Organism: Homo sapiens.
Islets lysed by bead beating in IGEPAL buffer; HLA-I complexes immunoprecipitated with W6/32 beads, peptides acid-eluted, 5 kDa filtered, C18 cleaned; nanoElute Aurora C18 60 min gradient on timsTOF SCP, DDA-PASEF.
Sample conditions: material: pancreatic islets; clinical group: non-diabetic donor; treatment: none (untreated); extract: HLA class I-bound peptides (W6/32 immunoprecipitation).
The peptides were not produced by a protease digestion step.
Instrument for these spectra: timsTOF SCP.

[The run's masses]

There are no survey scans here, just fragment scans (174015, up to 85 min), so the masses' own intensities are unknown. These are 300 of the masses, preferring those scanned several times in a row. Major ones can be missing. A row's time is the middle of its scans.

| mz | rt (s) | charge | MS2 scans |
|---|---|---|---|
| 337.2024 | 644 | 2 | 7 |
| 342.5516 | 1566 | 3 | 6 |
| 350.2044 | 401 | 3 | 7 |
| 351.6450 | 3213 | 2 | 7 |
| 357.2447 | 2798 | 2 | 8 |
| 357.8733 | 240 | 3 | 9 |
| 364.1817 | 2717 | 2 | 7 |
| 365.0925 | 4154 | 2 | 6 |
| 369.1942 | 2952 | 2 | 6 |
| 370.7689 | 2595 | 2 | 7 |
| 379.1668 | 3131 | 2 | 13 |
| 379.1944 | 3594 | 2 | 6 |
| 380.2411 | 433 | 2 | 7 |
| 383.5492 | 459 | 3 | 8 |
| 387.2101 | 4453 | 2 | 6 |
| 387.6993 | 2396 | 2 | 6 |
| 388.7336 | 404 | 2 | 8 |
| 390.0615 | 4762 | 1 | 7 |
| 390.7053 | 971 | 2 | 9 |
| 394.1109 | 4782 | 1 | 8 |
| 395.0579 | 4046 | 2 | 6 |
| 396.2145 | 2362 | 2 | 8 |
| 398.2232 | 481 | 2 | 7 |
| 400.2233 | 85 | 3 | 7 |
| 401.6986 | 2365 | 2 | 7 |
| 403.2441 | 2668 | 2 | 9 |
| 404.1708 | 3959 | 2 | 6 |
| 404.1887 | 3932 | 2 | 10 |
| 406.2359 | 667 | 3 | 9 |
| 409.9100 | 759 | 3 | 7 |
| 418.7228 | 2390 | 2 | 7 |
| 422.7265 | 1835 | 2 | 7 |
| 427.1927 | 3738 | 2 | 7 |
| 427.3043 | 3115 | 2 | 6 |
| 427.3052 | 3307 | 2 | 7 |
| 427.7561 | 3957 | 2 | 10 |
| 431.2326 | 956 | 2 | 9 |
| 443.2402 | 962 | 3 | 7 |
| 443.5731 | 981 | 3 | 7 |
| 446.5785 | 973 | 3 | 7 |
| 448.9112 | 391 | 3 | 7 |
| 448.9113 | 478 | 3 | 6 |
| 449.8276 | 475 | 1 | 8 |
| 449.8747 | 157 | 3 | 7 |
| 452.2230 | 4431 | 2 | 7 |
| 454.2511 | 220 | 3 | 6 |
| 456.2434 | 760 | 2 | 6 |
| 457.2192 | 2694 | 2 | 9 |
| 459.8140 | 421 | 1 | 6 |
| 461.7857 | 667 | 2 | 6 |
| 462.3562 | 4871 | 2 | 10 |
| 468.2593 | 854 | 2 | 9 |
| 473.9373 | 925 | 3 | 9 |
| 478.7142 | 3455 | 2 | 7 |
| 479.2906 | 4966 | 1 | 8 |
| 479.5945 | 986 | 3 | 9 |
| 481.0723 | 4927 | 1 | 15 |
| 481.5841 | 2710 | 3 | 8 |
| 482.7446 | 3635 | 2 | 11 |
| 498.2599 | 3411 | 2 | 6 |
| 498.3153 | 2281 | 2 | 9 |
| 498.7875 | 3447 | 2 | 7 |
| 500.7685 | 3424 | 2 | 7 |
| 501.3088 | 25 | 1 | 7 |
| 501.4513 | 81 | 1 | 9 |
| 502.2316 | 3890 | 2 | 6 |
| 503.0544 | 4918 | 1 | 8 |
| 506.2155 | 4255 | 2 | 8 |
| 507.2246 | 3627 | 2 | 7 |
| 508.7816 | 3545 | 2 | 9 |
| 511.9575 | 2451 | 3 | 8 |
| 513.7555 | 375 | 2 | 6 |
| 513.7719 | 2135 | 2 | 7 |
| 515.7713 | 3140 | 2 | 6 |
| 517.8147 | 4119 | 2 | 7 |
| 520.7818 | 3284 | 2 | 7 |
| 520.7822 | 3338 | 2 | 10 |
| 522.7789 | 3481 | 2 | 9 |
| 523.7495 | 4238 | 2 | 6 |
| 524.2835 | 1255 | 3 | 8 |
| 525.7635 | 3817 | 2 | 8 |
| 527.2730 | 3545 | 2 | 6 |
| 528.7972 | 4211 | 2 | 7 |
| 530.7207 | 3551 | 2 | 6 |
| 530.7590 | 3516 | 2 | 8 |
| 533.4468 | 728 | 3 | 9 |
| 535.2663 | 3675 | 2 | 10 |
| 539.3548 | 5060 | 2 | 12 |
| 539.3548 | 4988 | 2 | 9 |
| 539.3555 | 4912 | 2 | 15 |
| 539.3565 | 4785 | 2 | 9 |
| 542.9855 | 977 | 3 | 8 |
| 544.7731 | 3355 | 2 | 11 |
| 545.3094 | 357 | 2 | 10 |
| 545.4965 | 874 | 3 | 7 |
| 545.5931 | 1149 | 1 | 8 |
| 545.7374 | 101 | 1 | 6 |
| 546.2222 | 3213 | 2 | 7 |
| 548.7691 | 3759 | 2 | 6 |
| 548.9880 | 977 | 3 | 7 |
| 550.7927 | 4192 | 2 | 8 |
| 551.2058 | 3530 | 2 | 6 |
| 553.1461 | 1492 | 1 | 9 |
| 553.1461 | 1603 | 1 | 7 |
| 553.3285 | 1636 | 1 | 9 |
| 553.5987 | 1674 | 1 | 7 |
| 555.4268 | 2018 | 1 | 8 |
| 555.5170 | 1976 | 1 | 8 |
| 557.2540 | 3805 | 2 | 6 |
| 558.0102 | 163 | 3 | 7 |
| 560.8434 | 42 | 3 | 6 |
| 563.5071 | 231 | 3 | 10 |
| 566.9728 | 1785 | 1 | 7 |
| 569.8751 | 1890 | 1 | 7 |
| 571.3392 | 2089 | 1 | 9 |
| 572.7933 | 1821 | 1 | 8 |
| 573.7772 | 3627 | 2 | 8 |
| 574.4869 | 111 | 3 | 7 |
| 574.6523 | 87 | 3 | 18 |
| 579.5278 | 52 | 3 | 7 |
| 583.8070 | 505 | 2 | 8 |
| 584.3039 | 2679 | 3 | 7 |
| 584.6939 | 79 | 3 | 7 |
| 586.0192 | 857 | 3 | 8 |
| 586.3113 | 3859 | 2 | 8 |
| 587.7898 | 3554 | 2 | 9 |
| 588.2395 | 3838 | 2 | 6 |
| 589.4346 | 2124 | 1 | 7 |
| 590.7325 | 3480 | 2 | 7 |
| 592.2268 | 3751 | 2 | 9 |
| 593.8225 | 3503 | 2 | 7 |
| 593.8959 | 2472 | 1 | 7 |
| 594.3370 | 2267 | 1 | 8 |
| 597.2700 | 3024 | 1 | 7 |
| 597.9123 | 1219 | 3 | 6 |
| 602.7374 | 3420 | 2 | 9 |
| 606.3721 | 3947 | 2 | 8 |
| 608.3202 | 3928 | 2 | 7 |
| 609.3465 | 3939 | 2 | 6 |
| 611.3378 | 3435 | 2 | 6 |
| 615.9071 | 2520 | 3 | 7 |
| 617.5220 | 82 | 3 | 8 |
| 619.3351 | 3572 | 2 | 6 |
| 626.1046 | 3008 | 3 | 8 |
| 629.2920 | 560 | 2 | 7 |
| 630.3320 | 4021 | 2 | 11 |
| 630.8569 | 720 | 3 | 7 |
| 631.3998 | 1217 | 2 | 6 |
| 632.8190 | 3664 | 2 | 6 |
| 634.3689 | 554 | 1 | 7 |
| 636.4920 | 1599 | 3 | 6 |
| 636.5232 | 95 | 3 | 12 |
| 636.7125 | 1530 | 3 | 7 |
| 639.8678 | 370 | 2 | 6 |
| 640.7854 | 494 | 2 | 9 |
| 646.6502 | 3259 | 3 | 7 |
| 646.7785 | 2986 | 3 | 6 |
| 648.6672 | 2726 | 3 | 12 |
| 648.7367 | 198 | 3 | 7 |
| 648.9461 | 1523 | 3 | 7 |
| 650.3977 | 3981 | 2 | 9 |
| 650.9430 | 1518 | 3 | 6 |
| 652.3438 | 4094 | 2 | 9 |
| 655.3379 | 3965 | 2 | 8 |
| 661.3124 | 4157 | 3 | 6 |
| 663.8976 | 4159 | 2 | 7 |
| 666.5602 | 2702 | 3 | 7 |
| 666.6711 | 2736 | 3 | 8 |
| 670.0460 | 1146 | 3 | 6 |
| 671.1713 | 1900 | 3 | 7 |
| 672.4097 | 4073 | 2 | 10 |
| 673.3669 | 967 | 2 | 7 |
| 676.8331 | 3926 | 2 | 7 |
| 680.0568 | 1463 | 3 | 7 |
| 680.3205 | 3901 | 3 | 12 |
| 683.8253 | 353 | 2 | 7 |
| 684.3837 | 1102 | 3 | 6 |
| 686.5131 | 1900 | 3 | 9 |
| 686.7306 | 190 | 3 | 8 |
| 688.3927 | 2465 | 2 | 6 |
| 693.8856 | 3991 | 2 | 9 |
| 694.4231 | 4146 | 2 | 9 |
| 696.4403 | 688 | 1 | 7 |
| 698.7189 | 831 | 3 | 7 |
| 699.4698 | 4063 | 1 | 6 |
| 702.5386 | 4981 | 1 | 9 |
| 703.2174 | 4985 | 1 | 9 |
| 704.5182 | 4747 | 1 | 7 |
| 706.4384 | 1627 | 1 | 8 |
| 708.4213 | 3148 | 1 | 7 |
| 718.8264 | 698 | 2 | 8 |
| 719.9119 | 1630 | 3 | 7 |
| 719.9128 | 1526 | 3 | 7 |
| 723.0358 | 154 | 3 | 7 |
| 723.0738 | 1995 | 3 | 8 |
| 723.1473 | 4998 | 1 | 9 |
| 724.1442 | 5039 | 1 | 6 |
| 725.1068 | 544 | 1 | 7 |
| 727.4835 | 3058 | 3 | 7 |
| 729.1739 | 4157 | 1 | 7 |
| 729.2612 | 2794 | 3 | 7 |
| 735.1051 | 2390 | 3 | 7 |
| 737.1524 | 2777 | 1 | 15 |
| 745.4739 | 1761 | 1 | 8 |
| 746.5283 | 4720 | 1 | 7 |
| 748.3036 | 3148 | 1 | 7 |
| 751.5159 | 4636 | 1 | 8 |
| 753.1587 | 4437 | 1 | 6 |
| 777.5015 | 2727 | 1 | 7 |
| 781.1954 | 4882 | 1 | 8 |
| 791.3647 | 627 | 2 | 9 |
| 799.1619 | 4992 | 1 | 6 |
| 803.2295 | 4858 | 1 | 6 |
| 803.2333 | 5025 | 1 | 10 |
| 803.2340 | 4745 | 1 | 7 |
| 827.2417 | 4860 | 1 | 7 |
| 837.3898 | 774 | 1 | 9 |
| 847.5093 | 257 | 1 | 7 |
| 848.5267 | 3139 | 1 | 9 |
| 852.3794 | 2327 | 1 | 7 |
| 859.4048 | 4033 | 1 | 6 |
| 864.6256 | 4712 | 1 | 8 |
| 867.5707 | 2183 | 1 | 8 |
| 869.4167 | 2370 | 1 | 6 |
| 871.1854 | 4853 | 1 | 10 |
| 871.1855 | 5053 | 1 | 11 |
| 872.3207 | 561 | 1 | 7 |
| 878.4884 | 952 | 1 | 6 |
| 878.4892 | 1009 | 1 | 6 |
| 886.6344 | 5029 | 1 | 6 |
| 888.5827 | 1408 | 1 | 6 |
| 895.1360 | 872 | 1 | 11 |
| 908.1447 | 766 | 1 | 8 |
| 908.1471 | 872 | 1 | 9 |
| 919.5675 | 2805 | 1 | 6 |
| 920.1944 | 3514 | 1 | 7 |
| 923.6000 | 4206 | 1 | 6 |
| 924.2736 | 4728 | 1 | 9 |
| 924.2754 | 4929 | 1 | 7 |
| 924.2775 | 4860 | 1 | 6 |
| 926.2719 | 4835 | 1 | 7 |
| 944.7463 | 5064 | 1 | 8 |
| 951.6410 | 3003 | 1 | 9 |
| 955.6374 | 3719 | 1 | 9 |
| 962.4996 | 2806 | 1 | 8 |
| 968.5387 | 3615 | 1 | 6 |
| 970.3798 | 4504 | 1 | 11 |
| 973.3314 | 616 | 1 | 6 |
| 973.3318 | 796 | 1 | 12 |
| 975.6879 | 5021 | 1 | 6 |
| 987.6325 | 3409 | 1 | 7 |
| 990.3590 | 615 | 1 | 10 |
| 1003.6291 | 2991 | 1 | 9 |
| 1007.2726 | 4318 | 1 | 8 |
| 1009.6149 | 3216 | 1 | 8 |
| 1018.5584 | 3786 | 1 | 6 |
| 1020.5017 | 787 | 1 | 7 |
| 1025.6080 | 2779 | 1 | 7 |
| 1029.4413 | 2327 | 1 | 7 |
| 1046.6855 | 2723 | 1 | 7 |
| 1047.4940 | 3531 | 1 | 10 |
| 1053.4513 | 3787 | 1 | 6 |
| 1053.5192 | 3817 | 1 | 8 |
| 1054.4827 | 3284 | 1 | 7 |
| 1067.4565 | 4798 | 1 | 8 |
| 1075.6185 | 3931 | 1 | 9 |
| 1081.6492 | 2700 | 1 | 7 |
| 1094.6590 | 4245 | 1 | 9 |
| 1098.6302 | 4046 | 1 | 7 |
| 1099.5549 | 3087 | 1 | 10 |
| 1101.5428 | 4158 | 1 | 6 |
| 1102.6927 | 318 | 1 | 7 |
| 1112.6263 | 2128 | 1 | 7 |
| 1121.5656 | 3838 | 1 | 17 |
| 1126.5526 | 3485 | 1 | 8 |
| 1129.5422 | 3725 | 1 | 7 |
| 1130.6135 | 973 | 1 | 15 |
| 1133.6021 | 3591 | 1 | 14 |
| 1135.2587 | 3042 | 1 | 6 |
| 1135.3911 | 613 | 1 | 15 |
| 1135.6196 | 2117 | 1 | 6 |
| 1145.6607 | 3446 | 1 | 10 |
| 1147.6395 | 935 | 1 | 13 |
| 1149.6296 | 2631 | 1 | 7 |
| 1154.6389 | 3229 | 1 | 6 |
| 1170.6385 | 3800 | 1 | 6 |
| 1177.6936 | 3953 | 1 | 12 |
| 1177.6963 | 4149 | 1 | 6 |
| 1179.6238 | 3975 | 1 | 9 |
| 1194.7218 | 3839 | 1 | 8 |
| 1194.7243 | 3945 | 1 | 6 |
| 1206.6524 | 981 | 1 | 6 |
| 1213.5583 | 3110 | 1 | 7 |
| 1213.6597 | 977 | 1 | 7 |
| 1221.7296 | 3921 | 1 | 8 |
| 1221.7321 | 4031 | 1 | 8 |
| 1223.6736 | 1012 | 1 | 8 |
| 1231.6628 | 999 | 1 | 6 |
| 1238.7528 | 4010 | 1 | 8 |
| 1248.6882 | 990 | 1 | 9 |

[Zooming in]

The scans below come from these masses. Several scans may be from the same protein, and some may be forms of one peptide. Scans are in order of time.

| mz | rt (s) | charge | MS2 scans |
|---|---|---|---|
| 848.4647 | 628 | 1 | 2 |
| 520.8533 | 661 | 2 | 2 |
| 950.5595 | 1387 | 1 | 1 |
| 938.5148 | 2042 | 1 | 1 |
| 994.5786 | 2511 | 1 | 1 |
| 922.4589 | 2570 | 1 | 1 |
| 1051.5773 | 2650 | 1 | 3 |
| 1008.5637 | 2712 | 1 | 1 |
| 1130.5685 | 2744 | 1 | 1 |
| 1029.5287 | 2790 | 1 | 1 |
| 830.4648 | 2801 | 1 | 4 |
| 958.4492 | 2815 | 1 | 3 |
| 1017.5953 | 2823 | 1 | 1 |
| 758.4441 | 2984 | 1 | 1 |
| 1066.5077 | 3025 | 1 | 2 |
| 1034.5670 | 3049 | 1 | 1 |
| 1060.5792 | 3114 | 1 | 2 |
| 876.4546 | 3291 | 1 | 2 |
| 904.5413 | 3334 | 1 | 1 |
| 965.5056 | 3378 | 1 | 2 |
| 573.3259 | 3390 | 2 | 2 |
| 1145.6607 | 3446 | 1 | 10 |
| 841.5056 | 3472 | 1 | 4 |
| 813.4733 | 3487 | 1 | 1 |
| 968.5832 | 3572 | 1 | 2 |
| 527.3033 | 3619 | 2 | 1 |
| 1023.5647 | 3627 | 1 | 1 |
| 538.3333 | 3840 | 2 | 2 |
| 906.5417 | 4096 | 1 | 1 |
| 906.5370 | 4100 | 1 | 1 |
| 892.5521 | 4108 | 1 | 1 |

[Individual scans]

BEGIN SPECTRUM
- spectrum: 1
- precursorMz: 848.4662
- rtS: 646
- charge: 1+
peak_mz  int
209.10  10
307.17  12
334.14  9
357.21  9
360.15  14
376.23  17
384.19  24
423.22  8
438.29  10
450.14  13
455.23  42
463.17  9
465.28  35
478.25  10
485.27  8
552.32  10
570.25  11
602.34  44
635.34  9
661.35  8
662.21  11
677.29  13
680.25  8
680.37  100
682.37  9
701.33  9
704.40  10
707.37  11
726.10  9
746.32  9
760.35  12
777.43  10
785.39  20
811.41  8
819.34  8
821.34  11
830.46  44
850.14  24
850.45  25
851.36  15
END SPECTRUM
Labelled peaks: [(209.10, "int AH"), (376.23, "b4-H2O"), (384.19, "y3"), (455.23, "y4"), (465.28, "b5"), (602.34, "b6"), (680.37, "y6"), (777.43, "y7"), (830.46, "p-H2O")]
Leading candidate: APPKAHEV
Match probability: 0.99
Source protein: Alcohol dehydrogenase 1C (ADH1C, P00326) (or a close relative)

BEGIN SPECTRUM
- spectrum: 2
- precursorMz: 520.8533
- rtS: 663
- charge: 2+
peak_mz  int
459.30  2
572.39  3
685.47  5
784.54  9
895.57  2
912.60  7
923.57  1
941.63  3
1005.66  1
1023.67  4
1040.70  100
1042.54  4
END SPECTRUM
Labelled peaks: [(459.30, "y4"), (572.39, "y5"), (685.47, "y6"), (784.54, "y7"), (895.57, "y8-NH3"), (912.60, "y8"), (1040.70, "p")]
Leading candidate: KQVLLGRKV
Match probability: 0.99
Source protein: Large ribosomal subunit protein uL13 (RPL13A, P40429)

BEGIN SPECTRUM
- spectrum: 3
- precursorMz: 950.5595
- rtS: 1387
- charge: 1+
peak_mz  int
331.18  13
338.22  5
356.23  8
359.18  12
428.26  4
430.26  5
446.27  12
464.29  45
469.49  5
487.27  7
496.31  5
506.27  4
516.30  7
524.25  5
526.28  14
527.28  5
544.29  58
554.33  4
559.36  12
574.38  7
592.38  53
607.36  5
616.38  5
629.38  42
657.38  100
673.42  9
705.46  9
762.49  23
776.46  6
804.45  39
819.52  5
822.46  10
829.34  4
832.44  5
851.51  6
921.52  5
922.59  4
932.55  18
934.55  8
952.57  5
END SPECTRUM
Labelled peaks: [(331.18, "a4"), (356.23, "int GGIK"), (359.18, "b4"), (446.27, "y4-H2O"), (464.29, "y4"), (487.27, "b5"), (516.30, "a6"), (526.28, "b6-H2O"), (527.28, "b6-H2O M+1"), (544.29, "b6"), (592.38, "y5"), (629.38, "a7"), (657.38, "b7"), (705.46, "y6"), (762.49, "y7"), (776.46, "a8"), (804.45, "b8"), (819.52, "y8")]
Leading candidate: MGGIKGLFK
Match probability: 0.99
Source protein: Signal recognition particle subunit SRP54 (SRP54, P61011)

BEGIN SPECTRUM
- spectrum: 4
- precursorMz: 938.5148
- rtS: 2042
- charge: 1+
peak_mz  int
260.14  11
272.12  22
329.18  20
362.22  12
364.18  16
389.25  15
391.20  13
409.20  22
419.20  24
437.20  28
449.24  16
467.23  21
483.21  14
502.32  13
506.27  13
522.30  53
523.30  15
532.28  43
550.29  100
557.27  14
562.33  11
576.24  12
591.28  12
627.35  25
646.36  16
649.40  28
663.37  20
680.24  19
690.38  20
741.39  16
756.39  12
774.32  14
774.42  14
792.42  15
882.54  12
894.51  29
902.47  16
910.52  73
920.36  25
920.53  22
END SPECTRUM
Labelled peaks: [(389.25, "y3"), (409.20, "a4"), (419.20, "b4-H2O"), (437.20, "b4"), (449.24, "int STFI"), (502.32, "y4"), (522.30, "a5"), (523.30, "a5 M+1"), (532.28, "b5-H2O"), (550.29, "b5"), (649.40, "y5"), (663.37, "b6"), (774.42, "b7-H2O"), (792.42, "b7"), (920.53, "p-H2O")]
Leading candidate: TSTFIIEK
Match probability: 0.95
Source protein: Signal transducer and activator of transcription 5A (STAT5A, P42229) (or a close relative)

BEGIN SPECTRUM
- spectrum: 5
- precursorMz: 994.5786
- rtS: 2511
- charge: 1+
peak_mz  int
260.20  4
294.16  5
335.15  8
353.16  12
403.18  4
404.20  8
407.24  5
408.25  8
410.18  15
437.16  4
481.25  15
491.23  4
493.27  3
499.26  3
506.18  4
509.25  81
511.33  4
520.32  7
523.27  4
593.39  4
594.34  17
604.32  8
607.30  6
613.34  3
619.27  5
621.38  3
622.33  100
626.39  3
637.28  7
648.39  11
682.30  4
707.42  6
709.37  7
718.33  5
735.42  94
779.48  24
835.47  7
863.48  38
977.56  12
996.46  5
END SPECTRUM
Labelled peaks: [(294.16, "int HGV"), (353.16, "b3"), (407.24, "int HGVI"), (410.18, "b4"), (481.25, "a5"), (491.23, "b5-H2O"), (509.25, "b5"), (594.34, "a6"), (604.32, "b6-H2O"), (622.33, "b6"), (707.42, "a7"), (735.42, "b7"), (779.48, "y7"), (835.47, "a8"), (863.48, "b8")]
Leading candidate: SQHGVIIQL
Match probability: 0.99
Source protein: Rabankyrin-5 (ANKFY1, Q9P2R3)

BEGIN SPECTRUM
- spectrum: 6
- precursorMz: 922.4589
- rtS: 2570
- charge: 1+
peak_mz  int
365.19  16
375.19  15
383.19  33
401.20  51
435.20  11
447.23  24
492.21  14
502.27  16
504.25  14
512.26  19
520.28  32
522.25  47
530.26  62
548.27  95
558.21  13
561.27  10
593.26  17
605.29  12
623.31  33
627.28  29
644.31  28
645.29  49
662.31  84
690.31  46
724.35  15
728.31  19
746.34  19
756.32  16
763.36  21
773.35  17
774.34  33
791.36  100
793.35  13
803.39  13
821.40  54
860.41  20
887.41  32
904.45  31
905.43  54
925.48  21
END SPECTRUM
Labelled peaks: [(375.19, "y3"), (383.19, "b4-H2O"), (401.20, "b4"), (447.23, "int PTTF"), (492.21, "int TFNE"), (504.25, "y4-H2O"), (520.28, "a5"), (522.25, "y4"), (530.26, "b5-H2O"), (548.27, "b5"), (561.27, "int PTTFN"), (605.29, "y5-H2O"), (623.31, "y5"), (644.31, "b6-H2O"), (645.29, "b6-NH3"), (662.31, "b6"), (690.31, "int PTTFNE"), (724.35, "y6"), (763.36, "a7"), (773.35, "b7-H2O"), (791.36, "b7"), (803.39, "y7-H2O"), (821.40, "y7")]
Leading candidate: TPTTFNEL
Match probability: 0.99
Source protein: DnaJ homolog subfamily C member 10 (DNAJC10, Q8IXB1)

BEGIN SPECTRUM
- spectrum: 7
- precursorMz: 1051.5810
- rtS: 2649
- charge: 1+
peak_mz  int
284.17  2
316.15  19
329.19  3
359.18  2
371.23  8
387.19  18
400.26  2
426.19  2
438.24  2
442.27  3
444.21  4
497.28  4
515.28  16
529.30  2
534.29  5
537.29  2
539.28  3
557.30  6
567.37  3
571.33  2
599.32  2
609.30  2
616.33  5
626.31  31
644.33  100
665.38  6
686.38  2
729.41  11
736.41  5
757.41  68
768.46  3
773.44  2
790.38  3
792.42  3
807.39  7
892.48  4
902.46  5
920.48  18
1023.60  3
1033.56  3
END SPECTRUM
Labelled peaks: [(316.15, "b3"), (329.19, "int AKE"), (387.19, "b4"), (442.27, "int AKEI"), (444.21, "int DAKE"), (497.28, "b5-H2O"), (515.28, "b5"), (534.29, "int KEIY"), (537.29, "y4"), (616.33, "a6"), (626.31, "b6-H2O"), (644.33, "b6"), (665.38, "y5"), (729.41, "a7"), (736.41, "y6"), (757.41, "b7"), (892.48, "a8"), (902.46, "b8-H2O"), (920.48, "b8"), (1033.56, "p-H2O")]
Leading candidate: SLDAKEIYL
Match probability: 0.99
Source protein: DnaJ homolog subfamily C member 10 (DNAJC10, Q8IXB1)

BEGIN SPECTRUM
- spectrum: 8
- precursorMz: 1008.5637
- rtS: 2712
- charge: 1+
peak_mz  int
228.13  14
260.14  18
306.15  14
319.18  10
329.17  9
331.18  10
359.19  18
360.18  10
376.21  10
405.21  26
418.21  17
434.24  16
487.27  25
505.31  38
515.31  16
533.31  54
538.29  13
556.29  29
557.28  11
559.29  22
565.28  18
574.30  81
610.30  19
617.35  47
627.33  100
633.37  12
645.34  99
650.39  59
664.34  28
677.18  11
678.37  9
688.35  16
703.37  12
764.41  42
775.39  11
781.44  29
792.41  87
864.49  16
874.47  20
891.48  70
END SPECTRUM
Labelled peaks: [(228.13, "b2"), (260.14, "int MK"), (306.15, "int SAF"), (331.18, "a3"), (405.21, "int SAFV"), (418.21, "int MKSA"), (434.24, "int KSAF"), (487.27, "b4"), (556.29, "b5-H2O"), (557.28, "b5-NH3"), (574.30, "b5"), (617.35, "a6"), (627.33, "b6-H2O"), (633.37, "y6-NH3"), (645.34, "b6"), (650.39, "y6"), (764.41, "y7-NH3"), (775.39, "b7-NH3"), (781.44, "y7"), (792.41, "b7"), (874.47, "b8-NH3"), (891.48, "b8")]
Leading candidate: NLMKSAFVV
Match probability: 0.99
Source protein: Signal transducer and activator of transcription 3 (STAT3, P40763)

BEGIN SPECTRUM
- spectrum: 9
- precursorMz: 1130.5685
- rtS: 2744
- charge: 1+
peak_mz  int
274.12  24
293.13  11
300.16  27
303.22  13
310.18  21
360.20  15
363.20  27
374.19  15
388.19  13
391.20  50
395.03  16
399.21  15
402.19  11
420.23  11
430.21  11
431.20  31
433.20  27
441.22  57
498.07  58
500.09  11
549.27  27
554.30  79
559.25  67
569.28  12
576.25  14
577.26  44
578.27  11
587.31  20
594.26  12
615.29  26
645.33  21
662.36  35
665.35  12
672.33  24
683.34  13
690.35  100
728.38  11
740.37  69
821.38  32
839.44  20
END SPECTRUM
Labelled peaks: [(300.16, "int GEL"), (310.18, "y2"), (363.20, "a4"), (391.20, "b4"), (430.21, "b5-H2O"), (431.20, "int GELM"), (433.20, "int FVGE"), (441.22, "y3"), (549.27, "a6"), (554.30, "y4"), (559.25, "b6-H2O"), (577.26, "b6"), (578.27, "b6 M+1"), (662.36, "a7"), (665.35, "y5-H2O"), (672.33, "b7-H2O"), (683.34, "y5"), (690.35, "b7"), (740.37, "y6"), (821.38, "b8"), (839.44, "y7")]
Leading candidate: GSFVGELMYK
Match probability: 0.99
Source protein: Electrogenic aspartate/glutamate antiporter SLC25A13, mitochondrial (SLC25A13, Q9UJS0)

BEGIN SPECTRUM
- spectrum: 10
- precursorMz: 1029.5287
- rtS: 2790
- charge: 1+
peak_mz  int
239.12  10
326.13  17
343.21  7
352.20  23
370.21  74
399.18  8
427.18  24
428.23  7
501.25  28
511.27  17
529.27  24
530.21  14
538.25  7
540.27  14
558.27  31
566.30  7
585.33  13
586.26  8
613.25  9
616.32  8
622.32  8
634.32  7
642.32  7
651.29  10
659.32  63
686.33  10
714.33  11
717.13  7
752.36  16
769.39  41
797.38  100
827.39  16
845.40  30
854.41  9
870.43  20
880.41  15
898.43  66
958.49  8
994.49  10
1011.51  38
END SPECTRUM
Labelled peaks: [(239.12, "int HT"), (326.13, "int GMH"), (343.21, "a3"), (352.20, "y3-H2O"), (370.21, "y3"), (427.18, "int TGMH"), (501.25, "y4"), (511.27, "b5-H2O"), (529.27, "b5"), (540.27, "y5-H2O"), (558.27, "y5"), (642.32, "b6-H2O"), (659.32, "y6"), (769.39, "a7"), (797.38, "b7"), (827.39, "y7-H2O"), (845.40, "y7"), (870.43, "a8"), (880.41, "b8-H2O"), (898.43, "b8"), (958.49, "y8"), (1011.51, "p-H2O")]
Leading candidate: ALWTGMHTI
Match probability: 0.99
Source protein: Rabankyrin-5 (ANKFY1, Q9P2R3)

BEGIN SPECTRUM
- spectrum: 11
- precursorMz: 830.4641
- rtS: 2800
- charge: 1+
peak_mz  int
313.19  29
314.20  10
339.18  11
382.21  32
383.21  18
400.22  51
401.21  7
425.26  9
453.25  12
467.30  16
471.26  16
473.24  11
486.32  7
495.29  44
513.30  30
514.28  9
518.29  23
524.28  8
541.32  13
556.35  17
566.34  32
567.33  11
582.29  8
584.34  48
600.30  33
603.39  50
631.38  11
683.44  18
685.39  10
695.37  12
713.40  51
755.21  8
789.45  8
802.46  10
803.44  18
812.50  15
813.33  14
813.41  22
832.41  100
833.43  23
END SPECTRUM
Labelled peaks: [(313.19, "b3"), (314.20, "b3 M+1"), (382.21, "b4-H2O"), (383.21, "b4-NH3"), (400.22, "b4"), (401.21, "int SLAE"), (495.29, "b5-H2O"), (513.30, "b5"), (518.29, "y5"), (556.35, "a6"), (566.34, "b6-H2O"), (567.33, "b6-NH3"), (584.34, "b6"), (631.38, "y6"), (685.39, "a7"), (695.37, "b7-H2O"), (713.40, "b7"), (813.41, "p-NH3")]
Leading candidate: AQISLAEV
Match probability: 0.95
Source protein: Protein KIBRA (WWC1, Q8IX03)

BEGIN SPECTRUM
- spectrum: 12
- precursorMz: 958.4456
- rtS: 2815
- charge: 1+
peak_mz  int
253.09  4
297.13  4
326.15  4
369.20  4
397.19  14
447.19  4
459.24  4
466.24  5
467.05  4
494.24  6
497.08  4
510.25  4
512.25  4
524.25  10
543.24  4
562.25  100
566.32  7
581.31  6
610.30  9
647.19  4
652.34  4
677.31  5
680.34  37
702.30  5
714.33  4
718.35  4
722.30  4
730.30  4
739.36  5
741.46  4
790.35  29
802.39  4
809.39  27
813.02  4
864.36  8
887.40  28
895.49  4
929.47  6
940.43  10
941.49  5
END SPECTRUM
Labelled peaks: [(326.15, "int PPM"), (397.19, "b4"), (447.19, "y4-H2O"), (466.24, "a5"), (494.24, "b5"), (510.25, "int PPMPS"), (512.25, "int PMPSV"), (562.25, "y5"), (652.34, "a7"), (680.34, "b7"), (790.35, "y7"), (809.39, "b8"), (887.40, "y8"), (940.43, "p-H2O")]
Leading candidate: APPMPSVEM
Match probability: 0.99
Source protein: mRNA (2'-O-methyladenosine-N(6)-)-methyltransferase (PCIF1, Q9H4Z3)

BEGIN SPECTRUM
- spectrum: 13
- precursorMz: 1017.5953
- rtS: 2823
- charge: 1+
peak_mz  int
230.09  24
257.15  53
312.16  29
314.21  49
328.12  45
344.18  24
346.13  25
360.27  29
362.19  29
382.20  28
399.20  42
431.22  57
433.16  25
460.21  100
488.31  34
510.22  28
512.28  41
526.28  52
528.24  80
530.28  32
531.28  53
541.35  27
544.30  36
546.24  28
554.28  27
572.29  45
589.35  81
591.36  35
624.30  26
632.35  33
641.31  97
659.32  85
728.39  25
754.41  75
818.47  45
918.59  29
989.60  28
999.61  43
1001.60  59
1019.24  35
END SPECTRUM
Labelled peaks: [(314.21, "b3"), (328.12, "int DTE-H2O"), (344.18, "int TEL"), (346.13, "int DTE"), (488.31, "y4"), (512.28, "b5-H2O"), (530.28, "b5"), (589.35, "y5"), (641.31, "b6-H2O"), (659.32, "b6"), (754.41, "b7-H2O"), (999.61, "p-H2O")]
Leading candidate: SIIDTELKV
Match probability: 0.98
Source protein: Pachytene checkpoint protein 2 homolog (TRIP13, Q15645)

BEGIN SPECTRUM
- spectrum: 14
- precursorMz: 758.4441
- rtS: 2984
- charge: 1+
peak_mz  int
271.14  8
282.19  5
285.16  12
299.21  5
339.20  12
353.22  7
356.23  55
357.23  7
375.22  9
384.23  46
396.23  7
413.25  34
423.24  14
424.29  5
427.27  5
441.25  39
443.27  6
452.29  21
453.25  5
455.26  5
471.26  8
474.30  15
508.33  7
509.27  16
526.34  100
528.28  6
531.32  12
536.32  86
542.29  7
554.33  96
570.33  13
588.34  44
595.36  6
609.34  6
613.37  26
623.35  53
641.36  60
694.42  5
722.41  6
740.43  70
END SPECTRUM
Labelled peaks: [(271.14, "int GGVG"), (285.16, "b4"), (356.23, "a5"), (357.23, "y4-H2O"), (375.22, "y4"), (384.23, "b5"), (413.25, "a6"), (423.24, "b6-H2O"), (441.25, "b6"), (474.30, "y5"), (526.34, "a7"), (531.32, "y6"), (536.32, "b7-H2O"), (554.33, "b7"), (570.33, "y7-H2O"), (588.34, "y7"), (613.37, "a8"), (623.35, "b8-H2O"), (641.36, "b8"), (740.43, "p-H2O")]
Leading candidate: GLGGVGLSV
Match probability: 0.99
Source protein: Alcohol dehydrogenase 1C (ADH1C, P00326) (or a close relative)

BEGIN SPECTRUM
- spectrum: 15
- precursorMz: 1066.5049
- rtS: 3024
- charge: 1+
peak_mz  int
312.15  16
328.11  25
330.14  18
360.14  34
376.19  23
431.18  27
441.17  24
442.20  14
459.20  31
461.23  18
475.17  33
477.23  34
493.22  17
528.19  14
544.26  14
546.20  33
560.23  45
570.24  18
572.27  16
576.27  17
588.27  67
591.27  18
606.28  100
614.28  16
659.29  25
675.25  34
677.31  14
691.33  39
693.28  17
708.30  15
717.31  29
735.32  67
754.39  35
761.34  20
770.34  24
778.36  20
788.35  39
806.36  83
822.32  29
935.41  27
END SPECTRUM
Labelled peaks: [(360.14, "int TEE"), (376.19, "b3"), (431.18, "int TEEA"), (461.23, "y4"), (475.17, "int DTEE"), (477.23, "b4"), (572.27, "y5-H2O"), (588.27, "b5-H2O"), (606.28, "b5"), (691.33, "y6"), (717.31, "b6-H2O"), (735.32, "b6"), (778.36, "a7"), (788.35, "b7-H2O"), (806.36, "b7"), (935.41, "b8")]
Leading candidate: FLDTEEAEL
Match probability: 0.98
Source protein: Regulator of nonsense transcripts 1 (UPF1, Q92900)

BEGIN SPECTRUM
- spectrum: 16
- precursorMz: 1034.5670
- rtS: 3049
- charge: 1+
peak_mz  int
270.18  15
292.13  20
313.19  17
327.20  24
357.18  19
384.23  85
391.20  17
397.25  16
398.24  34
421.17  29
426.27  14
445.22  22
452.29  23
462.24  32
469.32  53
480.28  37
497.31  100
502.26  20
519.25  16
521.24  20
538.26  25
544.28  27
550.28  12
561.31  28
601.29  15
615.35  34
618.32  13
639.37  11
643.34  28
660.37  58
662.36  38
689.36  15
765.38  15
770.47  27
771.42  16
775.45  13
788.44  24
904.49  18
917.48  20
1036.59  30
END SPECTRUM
Labelled peaks: [(270.18, "b3"), (292.13, "int YQ"), (313.19, "int VVN"), (327.20, "int VNL"), (357.18, "y3-H2O"), (384.23, "b4"), (391.20, "int NLY"), (421.17, "int YQE"), (426.27, "int VVNL"), (469.32, "a5"), (480.28, "b5-NH3"), (497.31, "b5"), (519.25, "int NLYQ"), (538.26, "y4"), (643.34, "b6-NH3"), (660.37, "b6"), (765.38, "y6"), (771.42, "b7-NH3"), (788.44, "b7"), (917.48, "b8")]
Leading candidate: AVVNLYQEV
Match probability: 0.99
Source protein: Very long chain fatty acid elongase 1 (ELOVL1, Q9BW60)

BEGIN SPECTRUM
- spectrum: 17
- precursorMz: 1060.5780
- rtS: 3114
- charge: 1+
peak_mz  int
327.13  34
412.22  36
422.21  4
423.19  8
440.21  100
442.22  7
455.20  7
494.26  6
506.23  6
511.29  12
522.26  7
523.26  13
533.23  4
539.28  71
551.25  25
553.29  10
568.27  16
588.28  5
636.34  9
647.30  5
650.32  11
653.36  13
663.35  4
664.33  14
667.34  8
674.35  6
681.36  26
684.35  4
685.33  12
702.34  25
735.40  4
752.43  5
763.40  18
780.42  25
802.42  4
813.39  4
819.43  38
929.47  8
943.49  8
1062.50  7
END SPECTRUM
Labelled peaks: [(327.13, "int PDN"), (440.21, "int PDNI"), (539.28, "int PDNIV"), (551.25, "b5-NH3"), (568.27, "b5"), (653.36, "a6"), (663.35, "b6-H2O"), (664.33, "b6-NH3"), (681.36, "b6"), (702.34, "int PDNIVY"), (752.43, "a7"), (763.40, "b7-NH3"), (780.42, "b7"), (819.43, "y7"), (929.47, "y8-H2O"), (943.49, "b8")]
Leading candidate: IQPDNIVYV
Match probability: 0.99
Source protein: Signal recognition particle subunit SRP54 (SRP54, P61011)

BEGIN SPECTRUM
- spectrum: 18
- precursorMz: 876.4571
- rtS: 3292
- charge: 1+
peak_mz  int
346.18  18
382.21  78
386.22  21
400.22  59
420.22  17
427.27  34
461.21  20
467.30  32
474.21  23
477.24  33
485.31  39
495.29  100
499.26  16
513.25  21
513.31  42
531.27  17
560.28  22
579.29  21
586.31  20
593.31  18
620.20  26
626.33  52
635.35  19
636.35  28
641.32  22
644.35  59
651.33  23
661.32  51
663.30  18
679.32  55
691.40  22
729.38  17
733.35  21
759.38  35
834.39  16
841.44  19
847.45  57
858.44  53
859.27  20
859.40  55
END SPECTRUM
Labelled peaks: [(346.18, "int TLM"), (382.21, "b4-H2O"), (400.22, "b4"), (461.21, "int TLMD"), (477.24, "y4"), (485.31, "a5"), (495.29, "b5-H2O"), (513.31, "b5"), (560.28, "y5-H2O"), (626.33, "b6-H2O"), (644.35, "b6"), (691.40, "y6"), (759.38, "b7"), (858.44, "p-H2O")]
Leading candidate: GQITLMDV
Match probability: 0.99
Source protein: Ras-specific guanine nucleotide-releasing factor RalGPS2 (RALGPS2, Q86X27)

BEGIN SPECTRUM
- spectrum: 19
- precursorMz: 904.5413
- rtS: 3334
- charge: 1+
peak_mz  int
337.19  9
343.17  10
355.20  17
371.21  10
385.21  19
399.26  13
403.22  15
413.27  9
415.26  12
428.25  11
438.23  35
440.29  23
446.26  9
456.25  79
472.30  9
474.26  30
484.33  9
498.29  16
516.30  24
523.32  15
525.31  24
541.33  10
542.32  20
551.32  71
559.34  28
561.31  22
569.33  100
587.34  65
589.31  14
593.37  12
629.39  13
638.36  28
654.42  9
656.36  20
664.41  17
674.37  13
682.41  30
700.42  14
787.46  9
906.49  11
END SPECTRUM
Labelled peaks: [(355.20, "b4-H2O"), (403.22, "int LTST"), (413.27, "y4-H2O"), (415.26, "int STLI"), (446.26, "a5"), (456.25, "b5-H2O"), (474.26, "b5"), (559.34, "a6"), (569.33, "b6-H2O"), (587.34, "b6"), (682.41, "b7-H2O"), (700.42, "b7"), (787.46, "b8")]
Leading candidate: ALTSTLISV
Match probability: 0.80
Not ruled out: SSVSLLSVL, 0.10
Source protein: Transmembrane glycoprotein NMB (GPNMB, Q14956), if the peptide is right

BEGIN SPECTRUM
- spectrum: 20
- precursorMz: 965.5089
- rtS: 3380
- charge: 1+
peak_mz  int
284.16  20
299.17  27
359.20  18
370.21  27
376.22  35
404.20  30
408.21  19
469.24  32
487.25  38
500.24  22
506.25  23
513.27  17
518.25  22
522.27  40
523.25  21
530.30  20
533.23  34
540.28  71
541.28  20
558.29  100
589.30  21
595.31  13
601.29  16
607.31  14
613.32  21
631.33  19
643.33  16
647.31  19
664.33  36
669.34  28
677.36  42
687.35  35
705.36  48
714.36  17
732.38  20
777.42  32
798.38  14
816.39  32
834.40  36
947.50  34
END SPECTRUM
Labelled peaks: [(299.17, "int IGQ"), (359.20, "b4"), (370.21, "int IGQA"), (404.20, "int GQAF"), (408.21, "y3"), (469.24, "b5-H2O"), (487.25, "b5"), (530.30, "a6"), (540.28, "b6-H2O"), (541.28, "b6-H2O M+1"), (558.29, "b6"), (589.30, "y5-H2O"), (607.31, "y5"), (647.31, "y6-NH3"), (664.33, "y6"), (677.36, "a7"), (687.35, "b7-H2O"), (705.36, "b7"), (777.42, "y7"), (816.39, "b8-H2O"), (834.40, "b8")]
Leading candidate: STIGQAFEL
Match probability: 0.99
Source protein: SHC-transforming protein 1 (SHC1, P29353) (or a close relative)

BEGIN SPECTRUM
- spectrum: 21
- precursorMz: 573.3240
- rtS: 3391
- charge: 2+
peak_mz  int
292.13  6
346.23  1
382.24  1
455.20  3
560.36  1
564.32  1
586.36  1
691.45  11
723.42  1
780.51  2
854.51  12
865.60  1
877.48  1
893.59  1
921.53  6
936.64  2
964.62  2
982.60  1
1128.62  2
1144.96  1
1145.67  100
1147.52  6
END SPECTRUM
Labelled peaks: [(292.13, "b2"), (346.23, "y6^2"), (382.24, "y3"), (455.20, "b3"), (560.36, "int PVIIH"), (564.32, "p-H2O^2"), (691.45, "y6"), (854.51, "y7"), (877.48, "b7")]
Leading candidate: YQYPVIIHL
Match probability: 0.99
Source protein: Very long chain fatty acid elongase 1 (ELOVL1, Q9BW60)

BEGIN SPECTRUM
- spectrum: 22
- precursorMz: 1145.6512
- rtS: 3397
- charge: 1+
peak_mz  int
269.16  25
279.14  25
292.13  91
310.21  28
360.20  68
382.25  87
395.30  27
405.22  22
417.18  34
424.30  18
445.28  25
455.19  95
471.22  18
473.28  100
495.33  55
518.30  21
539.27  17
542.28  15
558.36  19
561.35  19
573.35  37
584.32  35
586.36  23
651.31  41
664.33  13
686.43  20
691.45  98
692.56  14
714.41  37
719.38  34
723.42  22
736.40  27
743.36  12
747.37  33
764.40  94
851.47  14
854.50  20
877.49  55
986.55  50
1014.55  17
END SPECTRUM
Same neutral mass as scan 21, at another charge and at about the same time. Recurring here: that scan's b2, b3, b7, y3, y6 and y7.
Labelled peaks: [(269.16, "y2"), (292.13, "b2"), (310.21, "int PVI"), (360.20, "int YPV"), (382.25, "y3"), (455.19, "b3"), (473.28, "int YPVI"), (495.33, "y4"), (651.31, "b5"), (691.45, "y6"), (736.40, "a6"), (747.37, "b6-NH3"), (764.40, "b6"), (854.50, "y7"), (877.49, "b7"), (986.55, "a8"), (1014.55, "b8")]
Leading candidate: YQYPVIIHL
Match probability: 0.99
Source protein: Very long chain fatty acid elongase 1 (ELOVL1, Q9BW60)

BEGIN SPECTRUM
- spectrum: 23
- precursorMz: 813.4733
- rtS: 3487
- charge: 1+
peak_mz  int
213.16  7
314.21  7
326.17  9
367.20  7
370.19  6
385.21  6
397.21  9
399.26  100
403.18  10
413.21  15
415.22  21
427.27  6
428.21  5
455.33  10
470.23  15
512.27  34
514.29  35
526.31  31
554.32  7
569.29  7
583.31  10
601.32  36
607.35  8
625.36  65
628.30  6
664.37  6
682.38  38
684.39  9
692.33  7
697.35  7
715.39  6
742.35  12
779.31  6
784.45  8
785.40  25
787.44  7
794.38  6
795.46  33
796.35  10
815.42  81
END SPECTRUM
Labelled peaks: [(213.16, "b2"), (326.17, "int DPL"), (397.21, "b4-H2O"), (399.26, "y4"), (413.21, "int ISDP"), (415.22, "b4"), (512.27, "b5"), (514.29, "y5"), (583.31, "y6-H2O"), (601.32, "y6"), (607.35, "b6-H2O"), (625.36, "b6"), (664.37, "b7-H2O"), (682.38, "b7"), (795.46, "p-H2O")]
Leading candidate: VISDPLGL
Match probability: 0.95
Source protein: mRNA (2'-O-methyladenosine-N(6)-)-methyltransferase (PCIF1, Q9H4Z3)

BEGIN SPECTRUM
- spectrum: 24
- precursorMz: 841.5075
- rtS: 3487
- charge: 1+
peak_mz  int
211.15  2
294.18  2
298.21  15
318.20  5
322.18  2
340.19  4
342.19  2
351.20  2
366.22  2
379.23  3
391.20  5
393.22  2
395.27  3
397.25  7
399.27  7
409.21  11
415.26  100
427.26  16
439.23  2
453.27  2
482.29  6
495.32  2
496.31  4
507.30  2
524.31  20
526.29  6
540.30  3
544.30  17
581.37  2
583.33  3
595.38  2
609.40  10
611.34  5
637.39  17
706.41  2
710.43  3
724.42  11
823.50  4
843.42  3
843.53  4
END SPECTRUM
Labelled peaks: [(211.15, "int PL"), (298.21, "b3"), (318.20, "y3"), (322.18, "int IEP-H2O"), (340.19, "int IEP"), (397.25, "y4-H2O"), (399.27, "a4"), (415.26, "y4"), (427.26, "b4"), (453.27, "int LIEP"), (496.31, "a5"), (524.31, "b5"), (526.29, "y5-H2O"), (544.30, "y5"), (609.40, "a6"), (637.39, "b6"), (706.41, "b7-H2O"), (724.42, "b7"), (823.50, "p-H2O")]
Leading candidate: ALIEPLSV
Match probability: 0.90
Not ruled out: ALLPELSV, 0.05
Source protein: Sorbitol dehydrogenase (SORD, Q00796)

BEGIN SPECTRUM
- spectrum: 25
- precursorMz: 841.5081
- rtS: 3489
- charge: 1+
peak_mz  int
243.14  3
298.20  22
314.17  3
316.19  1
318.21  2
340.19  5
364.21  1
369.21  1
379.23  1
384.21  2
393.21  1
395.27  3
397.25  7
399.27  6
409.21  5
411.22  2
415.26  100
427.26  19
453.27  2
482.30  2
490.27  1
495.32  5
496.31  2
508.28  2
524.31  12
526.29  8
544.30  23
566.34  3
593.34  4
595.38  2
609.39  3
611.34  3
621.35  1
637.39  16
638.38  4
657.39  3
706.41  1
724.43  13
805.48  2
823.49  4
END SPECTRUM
The same precursor as scan 24 and at about the same time. Recurring here: scan 24's b4, b5, b6, b7, y3, y4 and y5.
Labelled peaks: [(243.14, "int IE"), (318.21, "y3"), (340.19, "int IEP"), (397.25, "y4-H2O"), (399.27, "a4"), (415.26, "y4"), (427.26, "b4"), (453.27, "int LIEP"), (496.31, "a5"), (524.31, "b5"), (526.29, "y5-H2O"), (544.30, "y5"), (609.39, "a6"), (637.39, "b6"), (657.39, "y6"), (706.41, "b7-H2O"), (724.43, "b7"), (823.49, "p-H2O")]
Leading candidate: ALIEPLSV
Match probability: 0.85
Not ruled out: ALLPELSV, 0.15
Source protein: Sorbitol dehydrogenase (SORD, Q00796)

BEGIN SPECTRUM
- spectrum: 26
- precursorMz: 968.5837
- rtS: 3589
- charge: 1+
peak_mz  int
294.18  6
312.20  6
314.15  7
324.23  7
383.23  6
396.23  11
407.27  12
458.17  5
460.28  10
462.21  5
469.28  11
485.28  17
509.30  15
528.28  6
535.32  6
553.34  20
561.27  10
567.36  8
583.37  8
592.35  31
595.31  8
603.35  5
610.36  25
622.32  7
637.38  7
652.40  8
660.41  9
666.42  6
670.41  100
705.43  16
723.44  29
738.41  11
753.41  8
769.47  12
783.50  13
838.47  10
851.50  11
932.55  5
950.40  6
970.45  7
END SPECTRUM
Labelled peaks: [(294.18, "int PIT-H2O"), (312.20, "int PIT"), (324.23, "int LPI"), (396.23, "b4"), (460.28, "y4"), (509.30, "b5"), (553.34, "int PITIQ"), (592.35, "b6-H2O"), (610.36, "b6"), (652.40, "y6-H2O"), (670.41, "y6"), (705.43, "b7-H2O"), (723.44, "b7"), (783.50, "y7"), (851.50, "b8")]
Leading candidate: GQLPITIQV
Match probability: 0.99
Source protein: Plexin-D1 (PLXND1, Q9Y4D7)

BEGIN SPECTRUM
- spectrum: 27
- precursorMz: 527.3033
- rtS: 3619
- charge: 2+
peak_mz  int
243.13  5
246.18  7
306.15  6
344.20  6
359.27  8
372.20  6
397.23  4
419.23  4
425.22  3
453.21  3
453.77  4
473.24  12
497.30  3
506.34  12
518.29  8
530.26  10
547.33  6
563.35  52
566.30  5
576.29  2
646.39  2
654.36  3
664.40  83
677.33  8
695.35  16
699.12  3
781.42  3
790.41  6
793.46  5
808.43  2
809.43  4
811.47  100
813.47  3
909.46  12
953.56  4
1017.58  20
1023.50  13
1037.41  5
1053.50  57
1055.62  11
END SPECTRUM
Labelled peaks: [(243.13, "b2"), (246.18, "y2"), (359.27, "y3"), (372.20, "b3-H2O"), (397.23, "y7-H2O^2"), (419.23, "int LFTG"), (453.21, "int FTGF"), (453.77, "y8-H2O^2"), (473.24, "b4-H2O"), (506.34, "y4"), (518.29, "p-H2O^2"), (530.26, "b5-H2O"), (563.35, "y5"), (646.39, "y6-H2O"), (664.40, "y6"), (677.33, "b6-H2O"), (695.35, "b6"), (790.41, "b7-H2O"), (793.46, "y7-H2O"), (808.43, "b7"), (811.47, "y7")]
Leading candidate: ELFTGFIKV
Match probability: 0.99
Source protein: E3 ubiquitin-protein ligase synoviolin (SYVN1, Q86TM6)

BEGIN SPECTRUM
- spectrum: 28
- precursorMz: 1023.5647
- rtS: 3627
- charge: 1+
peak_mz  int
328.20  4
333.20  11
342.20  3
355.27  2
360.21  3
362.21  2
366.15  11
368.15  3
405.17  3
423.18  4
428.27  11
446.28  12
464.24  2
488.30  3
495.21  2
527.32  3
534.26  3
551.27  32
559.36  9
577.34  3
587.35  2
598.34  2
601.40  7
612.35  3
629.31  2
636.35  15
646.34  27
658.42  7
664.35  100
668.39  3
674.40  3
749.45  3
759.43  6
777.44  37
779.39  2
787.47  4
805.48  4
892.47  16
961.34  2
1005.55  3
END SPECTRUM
Labelled peaks: [(333.20, "int FGK"), (342.20, "y3-H2O"), (355.27, "int KLI"), (360.21, "y3"), (366.15, "b3"), (405.17, "b4-H2O"), (423.18, "b4"), (446.28, "int FGKL"), (464.24, "int MFGK"), (551.27, "b5"), (601.40, "y5"), (636.35, "a6"), (646.34, "b6-H2O"), (658.42, "y6"), (664.35, "b6"), (749.45, "a7"), (759.43, "b7-H2O"), (777.44, "b7"), (787.47, "y7-H2O"), (805.48, "y7"), (892.47, "b8"), (1005.55, "p-H2O")]
Leading candidate: SMFGKLIDL
Match probability: 0.99
Source protein: Integrator complex subunit 14 (INTS14, Q96SY0)

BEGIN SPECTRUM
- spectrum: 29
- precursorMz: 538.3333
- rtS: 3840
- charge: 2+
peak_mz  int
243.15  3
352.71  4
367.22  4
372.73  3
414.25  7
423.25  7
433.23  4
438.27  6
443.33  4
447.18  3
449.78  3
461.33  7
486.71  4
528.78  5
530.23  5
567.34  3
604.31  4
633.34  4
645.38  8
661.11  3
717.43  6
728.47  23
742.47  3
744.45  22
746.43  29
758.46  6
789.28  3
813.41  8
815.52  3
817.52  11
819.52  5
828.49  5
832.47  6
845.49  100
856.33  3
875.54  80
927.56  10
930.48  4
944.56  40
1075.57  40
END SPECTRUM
Labelled peaks: [(414.25, "b7-H2O^2"), (423.25, "b7^2"), (433.23, "int FER"), (438.27, "y7^2"), (443.33, "y4"), (633.34, "b5"), (728.47, "y6"), (746.43, "b6"), (845.49, "b7"), (875.54, "y7"), (944.56, "b8")]
Leading candidate: SLFERLVVL
Match probability: 0.99
Source protein: Regulator of nonsense transcripts 1 (UPF1, Q92900)

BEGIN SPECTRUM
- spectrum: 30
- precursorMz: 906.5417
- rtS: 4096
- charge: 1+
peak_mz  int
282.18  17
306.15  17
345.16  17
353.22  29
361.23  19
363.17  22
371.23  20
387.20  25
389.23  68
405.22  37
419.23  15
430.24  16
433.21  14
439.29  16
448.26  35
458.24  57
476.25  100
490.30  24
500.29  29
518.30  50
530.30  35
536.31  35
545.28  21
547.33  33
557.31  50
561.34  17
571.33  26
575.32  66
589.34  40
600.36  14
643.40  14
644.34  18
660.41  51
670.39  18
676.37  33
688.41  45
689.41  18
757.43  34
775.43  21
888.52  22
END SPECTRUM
Labelled peaks: [(306.15, "int SAF"), (353.22, "b4-H2O"), (363.17, "int SAFG"), (371.23, "b4"), (389.23, "y4"), (405.22, "int VSAF"), (490.30, "a5"), (500.29, "b5-H2O"), (518.30, "b5"), (536.31, "y5"), (547.33, "a6"), (557.31, "b6-H2O"), (575.32, "b6"), (589.34, "y6-H2O"), (660.41, "a7"), (670.39, "b7-H2O"), (676.37, "y7-H2O"), (688.41, "b7"), (689.41, "b7 M+1"), (757.43, "b8-H2O"), (775.43, "b8"), (888.52, "p-H2O")]
Leading candidate: IVSAFGLSI
Match probability: 0.85
Not ruled out: VSLAFGLSI, 0.15
Source protein: Dynein light chain Tctex-type 1 (DYNLT1, P63172)

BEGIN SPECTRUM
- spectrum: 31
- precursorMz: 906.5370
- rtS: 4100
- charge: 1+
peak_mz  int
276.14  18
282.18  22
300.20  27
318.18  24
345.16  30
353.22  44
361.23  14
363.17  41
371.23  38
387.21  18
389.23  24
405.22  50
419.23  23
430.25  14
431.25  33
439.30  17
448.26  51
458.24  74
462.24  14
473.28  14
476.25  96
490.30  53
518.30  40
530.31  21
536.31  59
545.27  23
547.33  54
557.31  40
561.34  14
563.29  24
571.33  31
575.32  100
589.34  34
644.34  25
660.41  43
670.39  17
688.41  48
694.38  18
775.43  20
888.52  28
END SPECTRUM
Same precursor as scan 30 and at about the same time. Recurring here: that scan's b4, b5, b6, b7, b8 and y5.
Labelled peaks: [(276.14, "int AFG"), (300.20, "b3"), (318.18, "int FGL"), (353.22, "b4-H2O"), (363.17, "int SAFG"), (371.23, "b4"), (405.22, "int VSAF"), (490.30, "a5"), (518.30, "b5"), (536.31, "y5"), (547.33, "a6"), (557.31, "b6-H2O"), (575.32, "b6"), (589.34, "y6-H2O"), (660.41, "a7"), (670.39, "b7-H2O"), (688.41, "b7"), (694.38, "y7"), (775.43, "b8"), (888.52, "p-H2O")]
Leading candidate: IVSAFGLSI
Match probability: 0.95
Source protein: Dynein light chain Tctex-type 1 (DYNLT1, P63172)

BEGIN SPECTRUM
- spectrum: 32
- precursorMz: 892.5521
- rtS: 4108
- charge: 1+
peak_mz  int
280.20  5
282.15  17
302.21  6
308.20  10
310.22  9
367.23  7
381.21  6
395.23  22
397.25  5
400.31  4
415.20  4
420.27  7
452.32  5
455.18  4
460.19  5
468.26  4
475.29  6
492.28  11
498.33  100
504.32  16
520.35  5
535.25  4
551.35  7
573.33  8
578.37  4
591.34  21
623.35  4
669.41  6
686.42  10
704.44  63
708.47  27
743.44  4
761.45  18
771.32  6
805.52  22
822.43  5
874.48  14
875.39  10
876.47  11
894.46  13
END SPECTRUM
Labelled peaks: [(282.15, "b3"), (302.21, "y3"), (308.20, "int PPL"), (310.22, "int LPV"), (367.23, "a4"), (395.23, "b4"), (492.28, "b5"), (498.33, "y5"), (504.32, "int PPLPV"), (520.35, "int PLPVL"), (573.33, "b6-H2O"), (591.34, "b6"), (686.42, "b7-H2O"), (704.44, "b7"), (708.47, "y7"), (743.44, "b8-H2O"), (761.45, "b8"), (805.52, "y8")]
Leading candidate: SPPLPVLGL
Match probability: 0.99
Source protein: Dual specificity protein phosphatase 6 (DUSP6, Q16828)

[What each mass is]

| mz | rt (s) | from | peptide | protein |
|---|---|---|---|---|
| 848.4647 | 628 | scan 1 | APPKAHEV | ADH1C (or a close relative) |
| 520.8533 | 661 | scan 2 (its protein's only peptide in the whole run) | KQVLLGRKV | RPL13A (rests on one peptide) |
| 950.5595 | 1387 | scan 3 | MGGIKGLFK | SRP54 |
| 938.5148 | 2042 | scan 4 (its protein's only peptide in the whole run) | TSTFIIEK | STAT5A (or a close relative) (rests on one peptide) |
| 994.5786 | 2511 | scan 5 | SQHGVIIQL | ANKFY1 |
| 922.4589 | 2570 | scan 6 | TPTTFNEL | DNAJC10 |
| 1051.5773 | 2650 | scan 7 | SLDAKEIYL | DNAJC10 |
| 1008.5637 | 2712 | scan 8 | NLMKSAFVV | STAT3 |
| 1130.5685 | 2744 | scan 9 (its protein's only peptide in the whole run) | GSFVGELMYK | SLC25A13 (rests on one peptide) |
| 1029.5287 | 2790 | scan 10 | ALWTGMHTI | ANKFY1 |
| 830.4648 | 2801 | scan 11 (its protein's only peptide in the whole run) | AQISLAEV | WWC1 (rests on one peptide) |
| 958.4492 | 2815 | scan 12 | APPMPSVEM | PCIF1 |
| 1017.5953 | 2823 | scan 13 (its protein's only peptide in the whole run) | SIIDTELKV | TRIP13 (rests on one peptide) |
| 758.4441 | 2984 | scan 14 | GLGGVGLSV | ADH1C (or a close relative) |
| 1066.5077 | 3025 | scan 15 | FLDTEEAEL | UPF1 |
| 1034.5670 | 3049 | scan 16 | AVVNLYQEV | ELOVL1 |
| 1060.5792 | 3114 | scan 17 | IQPDNIVYV | SRP54 |
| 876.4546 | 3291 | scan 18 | GQITLMDV | RALGPS2 |
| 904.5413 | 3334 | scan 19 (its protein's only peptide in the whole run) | ALTSTLISV (uncertain) | GPNMB, if the peptide is right (rests on one peptide) |
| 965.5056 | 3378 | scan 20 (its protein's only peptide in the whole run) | STIGQAFEL | SHC1 (or a close relative) (rests on one peptide) |
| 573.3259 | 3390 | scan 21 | YQYPVIIHL | ELOVL1 |
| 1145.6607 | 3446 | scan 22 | YQYPVIIHL | ELOVL1 |
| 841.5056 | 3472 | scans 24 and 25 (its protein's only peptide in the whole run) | ALIEPLSV | SORD (rests on one peptide) |
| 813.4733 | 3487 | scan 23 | VISDPLGL | PCIF1 |
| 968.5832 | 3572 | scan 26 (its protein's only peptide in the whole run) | GQLPITIQV | PLXND1 (rests on one peptide) |
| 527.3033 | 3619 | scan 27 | ELFTGFIKV | SYVN1 |
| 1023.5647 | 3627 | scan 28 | SMFGKLIDL | INTS14 |
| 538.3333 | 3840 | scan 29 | SLFERLVVL | UPF1 |
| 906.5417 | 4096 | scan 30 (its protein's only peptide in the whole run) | IVSAFGLSI | DYNLT1 (rests on one peptide) |
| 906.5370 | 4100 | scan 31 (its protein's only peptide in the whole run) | IVSAFGLSI | DYNLT1 (rests on one peptide) |
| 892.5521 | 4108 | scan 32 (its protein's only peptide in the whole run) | SPPLPVLGL | DUSP6 (rests on one peptide) |

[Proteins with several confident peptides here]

- Scans 1 and 14: 2 peptides of Alcohol dehydrogenase 1C (ADH1C, P00326). These scans cover residues 30-37 and 200-208 of its 375 residues. Each could also come from a close relative.
- Scans 3 and 17: 2 peptides of Signal recognition particle subunit SRP54 (SRP54, P61011). These scans cover residues 212-220 and 434-442 of its 504 residues.
- Scans 5 and 10: 2 peptides of Rabankyrin-5 (ANKFY1, Q9P2R3). These scans cover residues 596-604 and 813-821 of its 1169 residues.
- Scans 6 and 7: 2 peptides of DnaJ homolog subfamily C member 10 (DNAJC10, Q8IXB1). These scans cover residues 333-341 and 562-569 of its 793 residues.
- Scans 12 and 23: 2 peptides of mRNA (2'-O-methyladenosine-N(6)-)-methyltransferase (PCIF1, Q9H4Z3). These scans cover residues 82-89 and 413-421 of its 704 residues.
- Scans 15 and 29: 2 peptides of Regulator of nonsense transcripts 1 (UPF1, Q92900). These scans cover residues 15-23 and 694-702 of its 1129 residues.
- Scans 16, 21 and 22: 2 peptides of Very long chain fatty acid elongase 1 (ELOVL1, Q9BW60). These scans cover residues 3-11 and 227-235 of its 279 residues.